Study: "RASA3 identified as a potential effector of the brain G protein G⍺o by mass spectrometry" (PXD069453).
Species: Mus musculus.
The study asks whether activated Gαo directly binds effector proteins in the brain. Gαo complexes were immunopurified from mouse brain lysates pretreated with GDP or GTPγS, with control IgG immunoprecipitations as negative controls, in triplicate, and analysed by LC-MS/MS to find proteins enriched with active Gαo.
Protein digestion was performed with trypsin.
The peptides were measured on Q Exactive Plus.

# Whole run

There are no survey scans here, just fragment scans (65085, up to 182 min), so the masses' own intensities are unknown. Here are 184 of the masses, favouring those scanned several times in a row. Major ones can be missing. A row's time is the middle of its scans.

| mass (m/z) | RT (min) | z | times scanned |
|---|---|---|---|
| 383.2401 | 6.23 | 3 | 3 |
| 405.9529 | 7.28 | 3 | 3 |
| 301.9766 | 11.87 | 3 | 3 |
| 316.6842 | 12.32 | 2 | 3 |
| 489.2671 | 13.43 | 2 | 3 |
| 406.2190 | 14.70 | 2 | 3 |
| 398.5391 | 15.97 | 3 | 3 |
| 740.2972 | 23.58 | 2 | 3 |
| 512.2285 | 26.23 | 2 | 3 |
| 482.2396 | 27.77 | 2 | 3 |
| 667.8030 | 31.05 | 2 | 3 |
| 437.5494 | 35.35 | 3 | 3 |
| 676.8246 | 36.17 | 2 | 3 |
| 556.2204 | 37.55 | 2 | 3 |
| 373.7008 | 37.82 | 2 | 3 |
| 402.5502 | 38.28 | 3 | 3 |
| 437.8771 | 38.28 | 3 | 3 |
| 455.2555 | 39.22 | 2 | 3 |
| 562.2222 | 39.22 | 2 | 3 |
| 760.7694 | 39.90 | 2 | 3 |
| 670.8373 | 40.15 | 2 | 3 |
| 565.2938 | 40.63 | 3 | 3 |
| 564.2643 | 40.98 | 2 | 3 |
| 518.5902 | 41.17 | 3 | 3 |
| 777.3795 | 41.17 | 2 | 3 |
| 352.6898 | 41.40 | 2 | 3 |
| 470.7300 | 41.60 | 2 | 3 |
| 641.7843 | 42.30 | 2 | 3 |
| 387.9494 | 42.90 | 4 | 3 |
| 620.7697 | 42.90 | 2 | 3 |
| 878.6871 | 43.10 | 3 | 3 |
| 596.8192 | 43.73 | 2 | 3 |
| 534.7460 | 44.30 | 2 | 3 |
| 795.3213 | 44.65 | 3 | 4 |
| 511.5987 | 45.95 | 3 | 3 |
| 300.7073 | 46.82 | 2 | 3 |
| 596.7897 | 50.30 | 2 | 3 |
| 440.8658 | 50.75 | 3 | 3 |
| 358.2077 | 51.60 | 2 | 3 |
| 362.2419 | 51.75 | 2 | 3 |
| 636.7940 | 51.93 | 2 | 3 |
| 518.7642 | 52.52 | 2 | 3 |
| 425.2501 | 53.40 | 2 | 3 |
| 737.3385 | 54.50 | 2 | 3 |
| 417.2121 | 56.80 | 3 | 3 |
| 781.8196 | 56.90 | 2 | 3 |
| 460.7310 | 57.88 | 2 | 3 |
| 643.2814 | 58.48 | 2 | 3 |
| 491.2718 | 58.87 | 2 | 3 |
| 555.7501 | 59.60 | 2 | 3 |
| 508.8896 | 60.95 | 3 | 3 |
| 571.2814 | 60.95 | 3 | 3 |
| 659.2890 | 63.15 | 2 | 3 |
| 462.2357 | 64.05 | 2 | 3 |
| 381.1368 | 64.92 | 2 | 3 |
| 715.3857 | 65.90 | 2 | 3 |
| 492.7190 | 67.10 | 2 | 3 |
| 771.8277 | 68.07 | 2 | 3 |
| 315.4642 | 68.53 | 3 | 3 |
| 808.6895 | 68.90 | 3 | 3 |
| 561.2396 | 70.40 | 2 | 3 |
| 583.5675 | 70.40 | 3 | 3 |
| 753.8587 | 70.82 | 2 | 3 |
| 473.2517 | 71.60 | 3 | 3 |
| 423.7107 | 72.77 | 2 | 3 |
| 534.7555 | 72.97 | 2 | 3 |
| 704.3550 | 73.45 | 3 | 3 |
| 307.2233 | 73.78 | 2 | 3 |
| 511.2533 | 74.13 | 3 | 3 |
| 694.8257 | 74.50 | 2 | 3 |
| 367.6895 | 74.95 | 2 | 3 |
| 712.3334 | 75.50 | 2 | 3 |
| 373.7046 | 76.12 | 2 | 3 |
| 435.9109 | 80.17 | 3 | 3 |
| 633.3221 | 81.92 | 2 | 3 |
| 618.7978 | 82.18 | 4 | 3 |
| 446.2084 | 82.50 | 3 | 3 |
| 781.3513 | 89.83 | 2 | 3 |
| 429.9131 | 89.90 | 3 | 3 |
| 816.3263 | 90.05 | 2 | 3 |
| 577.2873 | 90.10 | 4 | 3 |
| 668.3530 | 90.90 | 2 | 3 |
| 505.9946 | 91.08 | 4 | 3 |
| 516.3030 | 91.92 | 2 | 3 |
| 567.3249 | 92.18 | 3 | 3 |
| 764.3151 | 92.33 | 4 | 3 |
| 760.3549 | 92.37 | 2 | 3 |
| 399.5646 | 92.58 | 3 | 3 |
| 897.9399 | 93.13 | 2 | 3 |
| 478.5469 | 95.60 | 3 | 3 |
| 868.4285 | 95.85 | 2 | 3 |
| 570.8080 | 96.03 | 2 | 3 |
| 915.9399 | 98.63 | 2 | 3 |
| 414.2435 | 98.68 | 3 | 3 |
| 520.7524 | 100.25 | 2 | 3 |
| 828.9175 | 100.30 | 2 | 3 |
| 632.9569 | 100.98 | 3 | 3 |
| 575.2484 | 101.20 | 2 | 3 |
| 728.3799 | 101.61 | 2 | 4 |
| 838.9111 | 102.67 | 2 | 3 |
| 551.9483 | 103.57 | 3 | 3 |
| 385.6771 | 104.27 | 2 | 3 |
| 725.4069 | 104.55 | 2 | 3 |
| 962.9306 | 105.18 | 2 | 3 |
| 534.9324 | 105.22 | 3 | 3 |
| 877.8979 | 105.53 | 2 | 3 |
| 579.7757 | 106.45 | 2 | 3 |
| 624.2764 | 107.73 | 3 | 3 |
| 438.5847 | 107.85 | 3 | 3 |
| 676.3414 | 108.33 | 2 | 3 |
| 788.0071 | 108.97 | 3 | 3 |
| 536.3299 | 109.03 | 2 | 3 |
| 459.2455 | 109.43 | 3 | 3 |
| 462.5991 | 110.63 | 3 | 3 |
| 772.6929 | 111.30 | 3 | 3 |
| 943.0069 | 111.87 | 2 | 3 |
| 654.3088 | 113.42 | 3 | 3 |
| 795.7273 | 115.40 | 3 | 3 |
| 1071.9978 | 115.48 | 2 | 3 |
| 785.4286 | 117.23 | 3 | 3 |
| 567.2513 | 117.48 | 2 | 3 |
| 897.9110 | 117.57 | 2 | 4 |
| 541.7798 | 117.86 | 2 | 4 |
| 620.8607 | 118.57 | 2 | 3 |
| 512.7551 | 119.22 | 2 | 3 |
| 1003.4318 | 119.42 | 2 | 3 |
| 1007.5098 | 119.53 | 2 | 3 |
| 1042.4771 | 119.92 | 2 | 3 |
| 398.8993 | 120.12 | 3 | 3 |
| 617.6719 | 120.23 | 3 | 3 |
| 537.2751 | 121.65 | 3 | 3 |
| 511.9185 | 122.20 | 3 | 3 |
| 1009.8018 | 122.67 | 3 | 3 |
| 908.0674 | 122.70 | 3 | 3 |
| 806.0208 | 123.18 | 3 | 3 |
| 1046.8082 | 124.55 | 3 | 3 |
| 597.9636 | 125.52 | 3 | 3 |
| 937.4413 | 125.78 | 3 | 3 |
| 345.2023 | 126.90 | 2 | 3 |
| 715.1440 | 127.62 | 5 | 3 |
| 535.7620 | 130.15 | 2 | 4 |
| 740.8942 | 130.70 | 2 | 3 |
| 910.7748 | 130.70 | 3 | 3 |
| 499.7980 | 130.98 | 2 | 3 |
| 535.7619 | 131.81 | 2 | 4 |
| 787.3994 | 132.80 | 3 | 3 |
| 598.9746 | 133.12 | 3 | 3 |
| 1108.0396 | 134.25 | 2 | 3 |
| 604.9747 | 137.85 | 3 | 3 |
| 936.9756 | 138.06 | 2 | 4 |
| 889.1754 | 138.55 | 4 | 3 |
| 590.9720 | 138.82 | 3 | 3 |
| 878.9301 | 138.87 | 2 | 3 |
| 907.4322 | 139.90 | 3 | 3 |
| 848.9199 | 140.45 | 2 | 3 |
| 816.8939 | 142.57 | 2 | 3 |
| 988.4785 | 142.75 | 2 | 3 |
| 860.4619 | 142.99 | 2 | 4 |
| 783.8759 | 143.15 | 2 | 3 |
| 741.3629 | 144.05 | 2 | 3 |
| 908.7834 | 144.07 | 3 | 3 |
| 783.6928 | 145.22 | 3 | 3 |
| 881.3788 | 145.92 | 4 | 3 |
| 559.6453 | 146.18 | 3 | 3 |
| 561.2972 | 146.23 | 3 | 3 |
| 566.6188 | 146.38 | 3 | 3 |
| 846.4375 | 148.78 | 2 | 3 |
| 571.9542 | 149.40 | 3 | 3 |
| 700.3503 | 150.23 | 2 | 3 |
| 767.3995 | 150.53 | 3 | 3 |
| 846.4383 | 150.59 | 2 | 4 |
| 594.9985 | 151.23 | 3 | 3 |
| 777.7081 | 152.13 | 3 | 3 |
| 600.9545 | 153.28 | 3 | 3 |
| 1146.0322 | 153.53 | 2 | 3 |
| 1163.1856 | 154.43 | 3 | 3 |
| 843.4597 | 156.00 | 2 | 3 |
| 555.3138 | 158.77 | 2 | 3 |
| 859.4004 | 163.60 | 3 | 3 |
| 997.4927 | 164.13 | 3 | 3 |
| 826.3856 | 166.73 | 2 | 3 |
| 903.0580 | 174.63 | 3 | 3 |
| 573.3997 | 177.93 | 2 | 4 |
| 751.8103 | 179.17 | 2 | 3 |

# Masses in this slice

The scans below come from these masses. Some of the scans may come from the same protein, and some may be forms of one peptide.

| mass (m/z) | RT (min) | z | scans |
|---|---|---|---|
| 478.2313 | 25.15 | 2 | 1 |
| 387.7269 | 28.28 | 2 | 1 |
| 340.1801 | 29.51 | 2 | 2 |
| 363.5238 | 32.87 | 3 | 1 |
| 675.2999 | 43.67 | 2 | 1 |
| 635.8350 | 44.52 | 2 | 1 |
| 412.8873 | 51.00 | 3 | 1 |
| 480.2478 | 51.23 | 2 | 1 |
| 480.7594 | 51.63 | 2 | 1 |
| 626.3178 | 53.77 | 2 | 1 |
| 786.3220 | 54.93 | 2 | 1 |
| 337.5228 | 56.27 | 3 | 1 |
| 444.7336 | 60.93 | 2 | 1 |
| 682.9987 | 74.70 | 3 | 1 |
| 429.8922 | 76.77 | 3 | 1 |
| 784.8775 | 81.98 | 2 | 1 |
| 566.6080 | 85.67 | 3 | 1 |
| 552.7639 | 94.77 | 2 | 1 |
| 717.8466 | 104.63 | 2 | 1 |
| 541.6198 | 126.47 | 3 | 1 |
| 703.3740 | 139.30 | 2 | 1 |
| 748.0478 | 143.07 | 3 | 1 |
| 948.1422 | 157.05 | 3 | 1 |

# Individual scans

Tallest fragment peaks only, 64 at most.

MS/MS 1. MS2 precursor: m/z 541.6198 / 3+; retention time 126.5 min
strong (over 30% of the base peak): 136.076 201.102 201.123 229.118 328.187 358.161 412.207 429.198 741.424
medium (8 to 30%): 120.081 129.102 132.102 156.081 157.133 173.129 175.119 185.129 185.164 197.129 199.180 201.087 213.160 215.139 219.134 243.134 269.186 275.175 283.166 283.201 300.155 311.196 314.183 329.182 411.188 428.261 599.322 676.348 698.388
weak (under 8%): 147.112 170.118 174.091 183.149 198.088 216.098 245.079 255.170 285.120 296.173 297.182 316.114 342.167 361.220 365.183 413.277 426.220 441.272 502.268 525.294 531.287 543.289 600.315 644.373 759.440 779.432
Peptide candidates: no reliable match

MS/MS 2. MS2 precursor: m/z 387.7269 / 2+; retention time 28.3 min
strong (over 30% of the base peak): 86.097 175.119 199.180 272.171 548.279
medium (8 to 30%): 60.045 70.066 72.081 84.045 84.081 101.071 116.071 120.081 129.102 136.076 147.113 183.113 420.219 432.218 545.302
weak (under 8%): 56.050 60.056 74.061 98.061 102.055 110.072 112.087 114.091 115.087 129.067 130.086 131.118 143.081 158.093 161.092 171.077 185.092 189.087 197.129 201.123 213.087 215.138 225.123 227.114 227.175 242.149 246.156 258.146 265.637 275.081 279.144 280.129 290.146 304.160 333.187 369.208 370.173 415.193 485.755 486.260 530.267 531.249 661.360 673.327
Peptide candidates:
  LLQSSAR (prob. 0.99)
From: Regulatory-associated protein of mTOR (Rptor, Q8K4Q0)
Annotated peaks: 60.045 [Imm-S] | 84.045 [Imm-Q-NH3] | 86.097 [Imm-L/I] | 101.071 [Imm-Q] | 112.087 [Imm-R-NH3] | 158.093 [y1-NH3] | 175.119 [y1] | 199.180 [a2] | 227.175 [b2] | 242.149 [internal LQ] | 246.156 [y2] | 265.637 [y5-H2O++] | 333.187 [y3] | 420.219 [y4] | 530.267 [y5-H2O] | 531.249 [y5-NH3] | 548.279 [y5] | 661.360 [y6]

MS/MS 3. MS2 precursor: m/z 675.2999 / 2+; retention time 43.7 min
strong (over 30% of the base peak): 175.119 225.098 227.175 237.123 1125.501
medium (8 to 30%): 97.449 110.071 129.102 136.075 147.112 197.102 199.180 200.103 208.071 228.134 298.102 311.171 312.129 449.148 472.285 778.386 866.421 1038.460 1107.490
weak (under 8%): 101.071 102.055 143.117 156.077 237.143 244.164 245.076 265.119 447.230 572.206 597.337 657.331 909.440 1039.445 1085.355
Peptide candidates:
  SHSMETMVGSQR (prob. 0.90)
From: Rap1 GTPase-activating protein 2 (Rap1gap2, Q5SVL6)
Annotated peaks: 101.071 [Imm-Q] | 102.055 [Imm-E] | 110.071 [Imm-H] | 175.119 [y1] | 197.102 [a2] | 225.098 [b2] | 312.129 [b3] | 447.230 [y4] | 572.206 [b5] | 778.386 [y7] | 1038.460 [y9] | 1107.490 [y10-H2O] | 1125.501 [y10]

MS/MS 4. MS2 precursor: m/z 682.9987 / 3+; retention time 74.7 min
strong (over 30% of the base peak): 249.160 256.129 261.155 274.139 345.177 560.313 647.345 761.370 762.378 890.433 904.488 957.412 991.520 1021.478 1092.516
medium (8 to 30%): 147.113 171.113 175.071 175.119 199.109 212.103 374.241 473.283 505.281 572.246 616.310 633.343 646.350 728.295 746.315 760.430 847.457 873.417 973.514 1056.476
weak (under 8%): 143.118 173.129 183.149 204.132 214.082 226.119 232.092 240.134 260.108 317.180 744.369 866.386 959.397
Peptide candidates:
  FAEHSSSPNVSGSLSSGLQR (prob. 0.99)
From: RAS protein activator like 2 (Rasal2, E9PW37)
Annotated peaks: 143.118 [internal GL-CO] | 171.113 [internal GL] | 175.071 [internal SS] | 175.119 [y1] | 212.103 [internal PN] | 214.082 [internal SGS-H2O] | 232.092 [internal SGS] | 345.177 [internal SGSL] | 473.283 [y4] | 560.313 [y5] | 572.246 [b5] | 647.345 [y6] | 728.295 [b7-H2O] | 746.315 [b7] | 760.430 [y7] | 847.457 [y8] | 904.488 [y9] | 957.412 [b9] | 973.514 [y10-H2O] | 991.520 [y10] | 1056.476 [b10]

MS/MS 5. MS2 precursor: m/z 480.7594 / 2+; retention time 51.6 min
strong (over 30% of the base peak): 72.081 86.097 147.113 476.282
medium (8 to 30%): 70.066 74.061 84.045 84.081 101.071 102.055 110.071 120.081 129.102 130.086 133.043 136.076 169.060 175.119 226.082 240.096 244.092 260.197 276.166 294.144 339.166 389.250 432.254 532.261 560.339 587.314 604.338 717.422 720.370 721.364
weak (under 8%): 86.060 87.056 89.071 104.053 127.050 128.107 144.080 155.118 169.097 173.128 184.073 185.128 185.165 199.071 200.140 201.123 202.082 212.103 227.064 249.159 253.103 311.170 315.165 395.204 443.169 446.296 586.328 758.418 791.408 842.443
Peptide candidates:
  ENLQSITR (prob. 0.99)
From: Regulator of G-protein signaling 3 (Rgs3, Q9DC04)
Annotated peaks: 74.061 [Imm-T] | 84.045 [Imm-E-H2O] | 86.097 [Imm-L/I] | 87.056 [Imm-N] | 101.071 [Imm-Q] | 102.055 [a1] | 175.119 [y1] | 226.082 [b2-H2O] | 227.064 [b2-NH3] | 244.092 [b2] | 276.166 [y2] | 339.166 [b3-H2O] | 389.250 [y3] | 476.282 [y4] | 586.328 [y5-H2O] | 587.314 [y5-NH3] | 604.338 [y5] | 717.422 [y6]

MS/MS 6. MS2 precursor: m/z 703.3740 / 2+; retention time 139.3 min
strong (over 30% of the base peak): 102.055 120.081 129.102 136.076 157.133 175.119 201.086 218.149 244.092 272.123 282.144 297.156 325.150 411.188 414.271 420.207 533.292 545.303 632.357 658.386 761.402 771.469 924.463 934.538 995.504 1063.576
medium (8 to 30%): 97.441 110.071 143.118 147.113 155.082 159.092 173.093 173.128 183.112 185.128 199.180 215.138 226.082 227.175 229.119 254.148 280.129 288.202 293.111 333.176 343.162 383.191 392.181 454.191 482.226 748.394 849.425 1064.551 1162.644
Peptide candidates:
  ENVEYLIQELR (prob. 0.90)
From: Vacuolar protein sorting-associated protein 45 (Vps45, P97390)
Annotated peaks: 102.055 [a1] | 136.076 [Imm-Y] | 175.119 [y1] | 226.082 [b2-H2O] | 244.092 [b2] | 288.202 [y2] | 325.150 [b3-H2O] | 343.162 [b3] | 392.181 [internal VEY] | 454.191 [b4-H2O] | 545.303 [y4] | 658.386 [y5] | 771.469 [y6] | 934.538 [y7] | 1063.576 [y8] | 1162.644 [y9]

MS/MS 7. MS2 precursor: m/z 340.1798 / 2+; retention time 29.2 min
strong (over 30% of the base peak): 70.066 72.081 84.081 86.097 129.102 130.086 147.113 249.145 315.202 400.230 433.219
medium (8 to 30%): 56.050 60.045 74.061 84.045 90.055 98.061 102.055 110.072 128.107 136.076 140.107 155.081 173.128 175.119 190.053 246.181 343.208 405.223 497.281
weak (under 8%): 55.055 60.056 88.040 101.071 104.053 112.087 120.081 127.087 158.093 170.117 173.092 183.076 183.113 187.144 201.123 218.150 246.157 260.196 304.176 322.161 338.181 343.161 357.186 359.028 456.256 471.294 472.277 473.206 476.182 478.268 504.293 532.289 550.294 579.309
Peptide candidates:
  (pyro)-QAPGPAR (prob. 0.98)
From: Keratin, type I cytoskeletal 17 (Krt17, Q9QWL7) (or a close relative), a common contaminant
Annotated peaks: 70.066 [Imm-P] | 84.045 [a1] | 101.071 [Imm-Q] | 112.087 [Imm-R-NH3] | 155.081 [a2] | 158.093 [y1-NH3] | 175.119 [y1] | 183.076 [b2] | 246.157 [y2] | 249.145 [y5++] | 343.208 [y3] | 400.230 [y4] | 497.281 [y5]

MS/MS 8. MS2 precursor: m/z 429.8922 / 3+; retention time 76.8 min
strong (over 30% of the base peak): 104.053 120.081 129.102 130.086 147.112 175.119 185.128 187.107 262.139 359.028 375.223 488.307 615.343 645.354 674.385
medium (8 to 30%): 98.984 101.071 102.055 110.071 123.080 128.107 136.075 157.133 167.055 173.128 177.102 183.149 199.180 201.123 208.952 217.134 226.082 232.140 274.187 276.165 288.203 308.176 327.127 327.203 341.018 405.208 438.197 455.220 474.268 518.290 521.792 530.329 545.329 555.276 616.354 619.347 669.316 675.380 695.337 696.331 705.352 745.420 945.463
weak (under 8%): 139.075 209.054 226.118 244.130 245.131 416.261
Peptide candidates:
  DVKPDNMLLDK (prob. 0.99)
From: Rho-associated protein kinase 2 (Rock2, P70336) (or a close relative)
Annotated peaks: 104.053 [Imm-M] | 129.102 [y1-H2O] | 130.086 [y1-NH3] | 147.112 [y1] | 187.107 [a2] | 244.130 [y2-H2O] | 262.139 [y2] | 327.127 [internal PDN] | 375.223 [y3] | 488.307 [y4] | 555.276 [b5] | 619.347 [y5] | 669.316 [b6] | 945.463 [y8]

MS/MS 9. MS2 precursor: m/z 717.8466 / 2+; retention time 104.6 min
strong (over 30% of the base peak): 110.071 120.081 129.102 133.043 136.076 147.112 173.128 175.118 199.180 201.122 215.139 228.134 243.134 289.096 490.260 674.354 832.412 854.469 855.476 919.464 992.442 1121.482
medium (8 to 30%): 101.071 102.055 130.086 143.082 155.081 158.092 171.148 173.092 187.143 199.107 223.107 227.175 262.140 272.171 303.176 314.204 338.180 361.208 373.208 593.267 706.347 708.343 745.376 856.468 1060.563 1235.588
Peptide candidates:
  SLLEC(cam)SAEEIAGR (prob. 0.99)
From: E3 ubiquitin-protein ligase UBR2 (Ubr2, Q6WKZ8)
Annotated peaks: 102.055 [Imm-E] | 133.043 [Imm-C(cam)] | 158.092 [y1-NH3] | 173.128 [a2] | 175.118 [y1] | 201.122 [b2] | 303.176 [y3] | 314.204 [b3] | 745.376 [y7] | 832.412 [y8] | 992.442 [y9] | 1121.482 [y10]

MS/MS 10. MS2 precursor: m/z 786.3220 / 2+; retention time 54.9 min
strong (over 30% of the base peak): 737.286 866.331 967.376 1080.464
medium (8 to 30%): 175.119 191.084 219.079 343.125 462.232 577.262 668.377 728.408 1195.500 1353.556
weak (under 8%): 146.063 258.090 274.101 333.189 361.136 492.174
Peptide candidates:
  MSGTDLTEC(cam)DEASR (prob. 0.99)
From: Regulator of G-protein signaling 3 (Rgs3, Q9DC04)
Annotated peaks: 175.119 [y1] | 191.084 [a2] | 219.079 [b2] | 258.090 [b3-H2O] | 274.101 [internal GTD] | 333.189 [y3] | 361.136 [internal SGTD] | 462.232 [y4] | 492.174 [b5] | 577.262 [y5] | 737.286 [y6] | 866.331 [y7] | 967.376 [y8] | 1080.464 [y9] | 1195.500 [y10] | 1353.556 [y12]

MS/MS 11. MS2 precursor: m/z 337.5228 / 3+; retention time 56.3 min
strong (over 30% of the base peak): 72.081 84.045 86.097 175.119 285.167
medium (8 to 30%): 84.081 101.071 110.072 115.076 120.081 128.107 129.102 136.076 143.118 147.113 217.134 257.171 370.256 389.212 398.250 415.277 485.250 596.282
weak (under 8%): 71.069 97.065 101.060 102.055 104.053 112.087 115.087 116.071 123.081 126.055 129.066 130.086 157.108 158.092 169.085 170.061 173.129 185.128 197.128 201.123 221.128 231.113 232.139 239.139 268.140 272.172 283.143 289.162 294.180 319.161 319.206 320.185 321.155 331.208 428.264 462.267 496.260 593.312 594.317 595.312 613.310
Peptide candidates:
  RQLQFYR (prob. 0.95)
From: Voltage-gated potassium channel subunit beta-2 (Kcnab2, P62482)
Annotated peaks: 84.045 [Imm-Q-NH3] | 86.097 [Imm-L/I] | 101.071 [Imm-Q] | 112.087 [Imm-R-NH3] | 120.081 [Imm-F] | 136.076 [Imm-Y] | 157.108 [y1-H2O] | 158.092 [y1-NH3] | 175.119 [y1] | 257.171 [a2] | 268.140 [b2-NH3] | 285.167 [b2] | 321.155 [y2-NH3] | 370.256 [a3] | 398.250 [b3] | 485.250 [y3] | 596.282 [y4-NH3] | 613.310 [y4]

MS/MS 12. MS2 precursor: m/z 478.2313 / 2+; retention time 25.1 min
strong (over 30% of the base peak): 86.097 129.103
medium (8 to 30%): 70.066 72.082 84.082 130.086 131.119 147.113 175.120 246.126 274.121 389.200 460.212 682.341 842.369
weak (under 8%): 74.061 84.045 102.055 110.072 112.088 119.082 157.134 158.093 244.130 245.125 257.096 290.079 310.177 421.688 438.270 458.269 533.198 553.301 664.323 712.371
Peptide candidates:
  LC(cam)EDKYK (prob. 0.99)
From: Cyclin-Y (Ccny, Q8BGU5) (or a close relative)
Annotated peaks: 84.045 [Imm-E-H2O] | 84.082 [Imm-K-NH3] | 86.097 [Imm-L/I] | 102.055 [Imm-E] | 129.103 [y1-H2O] | 130.086 [y1-NH3] | 147.113 [y1] | 244.130 [internal DK] | 246.126 [a2] | 274.121 [b2] | 290.079 [internal C(cam)E] | 310.177 [y2] | 421.688 [y6++] | 438.270 [y3] | 533.198 [internal C(cam)EDK] | 553.301 [y4] | 664.323 [y5-H2O] | 682.341 [y5] | 842.369 [y6]

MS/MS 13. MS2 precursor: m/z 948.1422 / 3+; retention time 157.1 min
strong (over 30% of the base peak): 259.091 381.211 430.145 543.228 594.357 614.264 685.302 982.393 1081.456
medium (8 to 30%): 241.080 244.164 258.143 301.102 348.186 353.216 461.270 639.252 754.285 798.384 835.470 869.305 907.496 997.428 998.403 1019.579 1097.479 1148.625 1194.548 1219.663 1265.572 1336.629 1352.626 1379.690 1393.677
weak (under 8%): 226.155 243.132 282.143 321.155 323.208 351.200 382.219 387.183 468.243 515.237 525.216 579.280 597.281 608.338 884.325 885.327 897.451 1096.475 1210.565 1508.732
Peptide candidates:
  Q(-nh3)VAVSELLENVGQVNEQDGGAQPGPVPK (prob. 0.15)
  QVAVSELLEN(-nh3)VGQVNEQDGGAQPGPVPK (prob. 0.10)
  QVAVSELLENVGQ(-nh3)VNEQDGGAQPGPVPK (prob. 0.05)
From: Wolframin (Wfs1, P56695), if the peptide is right
Annotated peaks under the best match: 226.155 [y2-H2O] | 244.164 [y2] | 282.143 [b3] | 353.216 [a4] | 381.211 [b4] | 468.243 [b5] | 579.280 [b6-H2O] | 594.357 [y6] | 597.281 [b6] | 907.496 [y10]

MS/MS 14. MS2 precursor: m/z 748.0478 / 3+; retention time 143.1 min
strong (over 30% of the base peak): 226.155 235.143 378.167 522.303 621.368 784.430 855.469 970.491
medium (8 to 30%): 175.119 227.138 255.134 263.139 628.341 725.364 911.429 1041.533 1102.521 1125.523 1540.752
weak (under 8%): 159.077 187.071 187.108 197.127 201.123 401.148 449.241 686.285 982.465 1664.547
Peptide candidates:
  YVDVPKPGMDVADAYVTFVR (prob. 0.99)
From: Calcium-dependent secretion activator 1 (Cadps, Q80TJ1)
Annotated peaks: 159.077 [internal AD-CO] | 175.119 [y1] | 187.071 [internal AD] | 197.127 [internal VP] | 201.123 [internal VT] | 226.155 [internal PK] | 235.143 [a2] | 263.139 [b2] | 378.167 [b3] | 401.148 [internal PGMD] | 522.303 [y4] | 621.368 [y5] | 784.430 [y6] | 855.469 [y7] | 911.429 [b17++] | 970.491 [y8] | 1041.533 [y9] | 1102.521 [b10] | 1540.752 [y14]

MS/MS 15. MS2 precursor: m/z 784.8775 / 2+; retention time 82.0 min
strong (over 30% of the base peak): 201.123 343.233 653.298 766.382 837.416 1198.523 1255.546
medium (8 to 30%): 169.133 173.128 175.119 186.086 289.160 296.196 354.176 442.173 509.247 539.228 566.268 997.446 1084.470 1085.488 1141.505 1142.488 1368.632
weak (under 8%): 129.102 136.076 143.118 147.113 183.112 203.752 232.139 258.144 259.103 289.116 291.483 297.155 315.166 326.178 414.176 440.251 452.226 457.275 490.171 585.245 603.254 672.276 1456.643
Peptide candidates:
  ISIGGGSC(pam)GIGGGYGSR (prob. 0.65)
From: Keratin, type II cytoskeletal 6A (Krt6a, P50446) (or a close relative), a common contaminant, if the peptide is right
Annotated peaks: 136.076 [Imm-Y] | 173.128 [a2] | 175.119 [y1] | 183.112 [b2-H2O] | 201.123 [b2] | 258.144 [internal SIG] | 259.103 [internal GGGS] | 296.196 [b3-H2O] | 315.166 [internal SIGG] | 653.298 [y7] | 766.382 [y8] | 997.446 [y10] | 1084.470 [y11] | 1141.505 [y12] | 1198.523 [y13] | 1255.546 [y14] | 1368.632 [y15]

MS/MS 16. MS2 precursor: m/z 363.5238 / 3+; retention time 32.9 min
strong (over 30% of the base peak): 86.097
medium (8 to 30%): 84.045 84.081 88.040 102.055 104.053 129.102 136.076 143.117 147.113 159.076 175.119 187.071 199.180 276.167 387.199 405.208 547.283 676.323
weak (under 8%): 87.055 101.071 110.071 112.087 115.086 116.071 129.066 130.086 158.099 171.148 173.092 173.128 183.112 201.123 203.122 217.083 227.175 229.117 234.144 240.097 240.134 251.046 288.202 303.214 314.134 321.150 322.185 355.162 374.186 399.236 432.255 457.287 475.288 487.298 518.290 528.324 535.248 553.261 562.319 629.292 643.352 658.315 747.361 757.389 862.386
Peptide candidates:
  LIDAEDEKR (prob. 0.99)
From: Rab GTPase-activating protein 1 (Rabgap1, A2AWA9)
Annotated peaks: 84.045 [Imm-E-H2O] | 84.081 [Imm-K-NH3] | 86.097 [Imm-L/I] | 88.040 [Imm-D] | 102.055 [Imm-E] | 112.087 [Imm-R-NH3] | 175.119 [y1] | 199.180 [a2] | 227.175 [b2] | 303.214 [y2] | 374.186 [y6++] | 432.255 [y3] | 547.283 [y4] | 658.315 [y5-H2O] | 676.323 [y5] | 747.361 [y6] | 862.386 [y7]

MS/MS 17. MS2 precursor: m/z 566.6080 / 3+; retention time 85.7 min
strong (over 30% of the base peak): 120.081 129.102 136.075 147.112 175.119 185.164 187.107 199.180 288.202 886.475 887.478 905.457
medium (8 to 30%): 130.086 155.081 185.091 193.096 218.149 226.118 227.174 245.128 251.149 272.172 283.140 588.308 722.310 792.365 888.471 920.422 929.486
Peptide candidates: no peptide assigned

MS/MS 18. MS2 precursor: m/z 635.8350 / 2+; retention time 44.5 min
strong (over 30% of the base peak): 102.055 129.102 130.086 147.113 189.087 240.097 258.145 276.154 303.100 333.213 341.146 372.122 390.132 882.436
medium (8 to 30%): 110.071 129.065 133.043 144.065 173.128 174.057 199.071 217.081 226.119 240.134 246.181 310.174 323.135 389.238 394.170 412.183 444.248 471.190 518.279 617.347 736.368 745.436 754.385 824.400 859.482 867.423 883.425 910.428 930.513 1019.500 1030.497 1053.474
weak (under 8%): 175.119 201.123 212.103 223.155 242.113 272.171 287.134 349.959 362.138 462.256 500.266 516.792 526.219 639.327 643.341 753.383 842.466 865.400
Peptide candidates:
  (pyro)-QQTANKVEIEK (prob. 0.99)
From: Rab GTPase-activating protein 1 (Rabgap1, A2AWA9)
Annotated peaks: 102.055 [Imm-E] | 129.102 [y1-H2O] | 130.086 [y1-NH3] | 147.113 [y1] | 212.103 [a2] | 240.097 [b2] | 258.145 [y2-H2O] | 276.154 [y2] | 287.134 [internal TAN] | 323.135 [b3-H2O] | 341.146 [b3] | 389.238 [y3] | 394.170 [b4-H2O] | 412.183 [b4] | 500.266 [y4-H2O] | 518.279 [y4] | 526.219 [b5] | 617.347 [y5] | 736.368 [b7-NH3] | 745.436 [y6] | 753.383 [b7] | 842.466 [y7-NH3] | 859.482 [y7] | 865.400 [b8-NH3] | 882.436 [b8] | 930.513 [y8]

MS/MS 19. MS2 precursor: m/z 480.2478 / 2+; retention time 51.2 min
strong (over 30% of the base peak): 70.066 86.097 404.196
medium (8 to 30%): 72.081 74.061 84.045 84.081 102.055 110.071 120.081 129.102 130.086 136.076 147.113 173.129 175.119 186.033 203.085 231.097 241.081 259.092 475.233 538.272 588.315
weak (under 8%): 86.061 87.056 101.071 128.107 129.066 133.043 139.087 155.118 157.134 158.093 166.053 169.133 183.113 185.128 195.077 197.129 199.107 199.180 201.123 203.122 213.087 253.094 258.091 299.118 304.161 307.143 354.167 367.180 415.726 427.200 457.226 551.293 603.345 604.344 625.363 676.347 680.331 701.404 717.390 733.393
Peptide candidates:
  EEIIAPC(cam)K (prob. 0.99)
From: Rho-associated protein kinase 2 (Rock2, P70336)
Annotated peaks: 70.066 [Imm-P] | 84.045 [Imm-E-H2O] | 84.081 [Imm-K-NH3] | 86.097 [Imm-L/I] | 102.055 [a1] | 129.102 [y1-H2O] | 130.086 [y1-NH3] | 133.043 [Imm-C(cam)] | 147.113 [y1] | 157.134 [internal IA-CO] | 185.128 [internal IA] | 231.097 [a2] | 241.081 [b2-H2O] | 258.091 [internal PC(cam)] | 259.092 [b2] | 307.143 [y2] | 354.167 [b3-H2O] | 404.196 [y3] | 415.726 [y7++] | 475.233 [y4] | 588.315 [y5] | 701.404 [y6]

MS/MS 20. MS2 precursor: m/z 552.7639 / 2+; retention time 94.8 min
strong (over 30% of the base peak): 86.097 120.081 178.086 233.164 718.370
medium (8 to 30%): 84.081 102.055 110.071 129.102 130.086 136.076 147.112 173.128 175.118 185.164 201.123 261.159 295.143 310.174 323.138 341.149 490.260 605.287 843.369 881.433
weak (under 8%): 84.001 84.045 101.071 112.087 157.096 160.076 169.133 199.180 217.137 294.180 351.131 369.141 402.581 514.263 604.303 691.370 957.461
Peptide candidates: unidentified

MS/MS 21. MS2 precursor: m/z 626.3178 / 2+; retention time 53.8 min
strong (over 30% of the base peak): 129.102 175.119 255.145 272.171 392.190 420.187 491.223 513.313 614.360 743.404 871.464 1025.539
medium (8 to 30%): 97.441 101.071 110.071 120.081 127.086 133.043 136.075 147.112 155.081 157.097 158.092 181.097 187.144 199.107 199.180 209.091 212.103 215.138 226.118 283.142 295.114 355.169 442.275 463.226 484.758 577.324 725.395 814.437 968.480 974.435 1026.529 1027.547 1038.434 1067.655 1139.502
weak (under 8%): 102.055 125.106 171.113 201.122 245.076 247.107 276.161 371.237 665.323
Peptide candidates:
  EPGPGAETAAVPR (prob. 0.99)
From: Cytosolic 5'-nucleotidase 1A (Nt5c1a, A3KFX0)
Annotated peaks: 102.055 [a1] | 127.086 [internal PG-CO] | 155.081 [internal PG] | 158.092 [y1-NH3] | 171.113 [internal AV] | 175.119 [y1] | 199.107 [a2] | 209.091 [b2-H2O] | 212.103 [internal GPG] | 226.118 [internal PGA] | 255.145 [y2-NH3] | 272.171 [y2] | 371.237 [y3] | 420.187 [b5-H2O] | 442.275 [y4] | 484.758 [y10++] | 491.223 [b6-H2O] | 513.313 [y5] | 614.360 [y6] | 725.395 [y7-H2O] | 743.404 [y7] | 814.437 [y8] | 871.464 [y9] | 1025.539 [y11]

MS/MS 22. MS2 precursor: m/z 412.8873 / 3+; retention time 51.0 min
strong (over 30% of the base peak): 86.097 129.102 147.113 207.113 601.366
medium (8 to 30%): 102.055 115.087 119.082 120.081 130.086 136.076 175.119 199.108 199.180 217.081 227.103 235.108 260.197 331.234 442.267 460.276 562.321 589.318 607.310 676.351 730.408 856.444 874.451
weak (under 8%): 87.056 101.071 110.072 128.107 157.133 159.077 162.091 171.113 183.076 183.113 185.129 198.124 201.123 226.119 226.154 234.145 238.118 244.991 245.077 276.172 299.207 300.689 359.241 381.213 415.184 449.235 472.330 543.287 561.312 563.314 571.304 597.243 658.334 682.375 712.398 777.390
Peptide candidates:
  SFKPTSEEALK (prob. 0.99)
From: Regulator of G-protein signaling 3 (Rgs3, Q9DC04)
Annotated peaks: 86.097 [Imm-L/I] | 102.055 [Imm-E] | 120.081 [Imm-F] | 129.102 [y1-H2O] | 130.086 [y1-NH3] | 147.113 [y1] | 157.133 [internal AL-CO] | 171.113 [internal PT-CO] | 185.129 [internal AL] | 199.108 [internal PT] | 207.113 [a2] | 217.081 [internal SE] | 226.154 [internal KP] | 235.108 [b2] | 260.197 [y2] | 276.172 [internal FK] | 331.234 [y3] | 415.184 [internal PTSE] | 442.267 [y4-H2O] | 460.276 [y4] | 543.287 [b5-H2O] | 571.304 [y5-H2O] | 589.318 [y5] | 658.334 [y6-H2O] | 676.351 [y6] | 856.444 [y8-H2O] | 874.451 [y8]

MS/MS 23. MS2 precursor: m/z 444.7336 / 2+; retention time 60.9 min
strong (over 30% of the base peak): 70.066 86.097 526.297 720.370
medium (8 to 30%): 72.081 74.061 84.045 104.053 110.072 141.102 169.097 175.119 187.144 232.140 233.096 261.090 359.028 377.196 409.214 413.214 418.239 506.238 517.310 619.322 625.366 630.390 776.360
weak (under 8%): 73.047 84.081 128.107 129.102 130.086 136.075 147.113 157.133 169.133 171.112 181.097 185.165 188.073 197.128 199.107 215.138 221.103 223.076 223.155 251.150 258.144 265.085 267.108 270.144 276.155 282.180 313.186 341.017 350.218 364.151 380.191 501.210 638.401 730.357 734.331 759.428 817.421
Peptide candidates:
  APTLEAMR (prob. 0.99)
From: Mitogen-activated protein kinase 3 (Mapk3, Q63844)
Annotated peaks: 70.066 [Imm-P] | 74.061 [Imm-T] | 84.045 [Imm-E-H2O] | 86.097 [Imm-L/I] | 104.053 [Imm-M] | 141.102 [a2] | 169.097 [b2] | 171.112 [internal PT-CO] | 175.119 [y1] | 181.097 [internal PT-H2O] | 187.144 [internal TL-CO] | 197.128 [internal TL-H2O] | 199.107 [internal PT] | 215.138 [internal TL] | 270.144 [b3] | 377.196 [y3] | 409.214 [y7++] | 506.238 [y4] | 619.322 [y5] | 720.370 [y6] | 817.421 [y7]

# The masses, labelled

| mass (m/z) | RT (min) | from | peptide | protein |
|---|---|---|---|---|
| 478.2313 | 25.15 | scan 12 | LC(cam)EDKYK | Ccny (or a close relative) |
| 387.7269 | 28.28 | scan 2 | LLQSSAR | Rptor |
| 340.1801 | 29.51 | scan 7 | (pyro)-QAPGPAR | Krt17 (or a close relative), a contaminant |
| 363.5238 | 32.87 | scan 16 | LIDAEDEKR | Rabgap1 |
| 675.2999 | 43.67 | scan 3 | SHSMETMVGSQR | Rap1gap2 |
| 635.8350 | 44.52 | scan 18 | (pyro)-QQTANKVEIEK | Rabgap1 |
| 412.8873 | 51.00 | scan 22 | SFKPTSEEALK | Rgs3 |
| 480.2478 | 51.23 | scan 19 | EEIIAPC(cam)K | Rock2 |
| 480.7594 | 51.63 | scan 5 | ENLQSITR | Rgs3 |
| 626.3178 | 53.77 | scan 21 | EPGPGAETAAVPR | Nt5c1a |
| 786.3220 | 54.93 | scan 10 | MSGTDLTEC(cam)DEASR | Rgs3 |
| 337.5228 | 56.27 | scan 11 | RQLQFYR | Kcnab2 |
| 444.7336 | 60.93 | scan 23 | APTLEAMR | Mapk3 |
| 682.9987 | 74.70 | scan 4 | FAEHSSSPNVSGSLSSGLQR | Rasal2 |
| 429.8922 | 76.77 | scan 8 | DVKPDNMLLDK | Rock2 (or a close relative) |
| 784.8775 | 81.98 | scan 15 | ISIGGGSC(pam)GIGGGYGSR (uncertain) | Krt6a (or a close relative), a contaminant, if the peptide is right |
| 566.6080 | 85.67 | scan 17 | not assigned | - |
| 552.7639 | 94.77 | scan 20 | not assigned | - |
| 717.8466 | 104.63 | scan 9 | SLLEC(cam)SAEEIAGR | Ubr2 |
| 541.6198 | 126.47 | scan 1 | not assigned | - |
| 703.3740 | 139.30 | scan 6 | ENVEYLIQELR | Vps45 |
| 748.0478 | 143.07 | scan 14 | YVDVPKPGMDVADAYVTFVR | Cadps |
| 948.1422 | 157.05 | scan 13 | Q(-nh3)VAVSELLENVGQVNEQDGGAQPGPVPK (only a guess) | Wfs1, if the peptide is right |

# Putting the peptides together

- Scans 5, 10 and 22: 3 peptides of Regulator of G-protein signaling 3 (Rgs3, Q9DC04). These scans cover residues 775-788, 827-837 and 918-925 of its 966 residues.
- Scans 8 and 19: 2 peptides of Rho-associated protein kinase 2 (Rock2, P70336). These scans cover residues 214-224 and 1309-1316 of its 1388 residues. 1 of the peptides could also come from a close relative.
- Scans 16 and 18: 2 peptides of Rab GTPase-activating protein 1 (Rabgap1, A2AWA9). These scans cover residues 890-898 and 946-956 of its 1064 residues.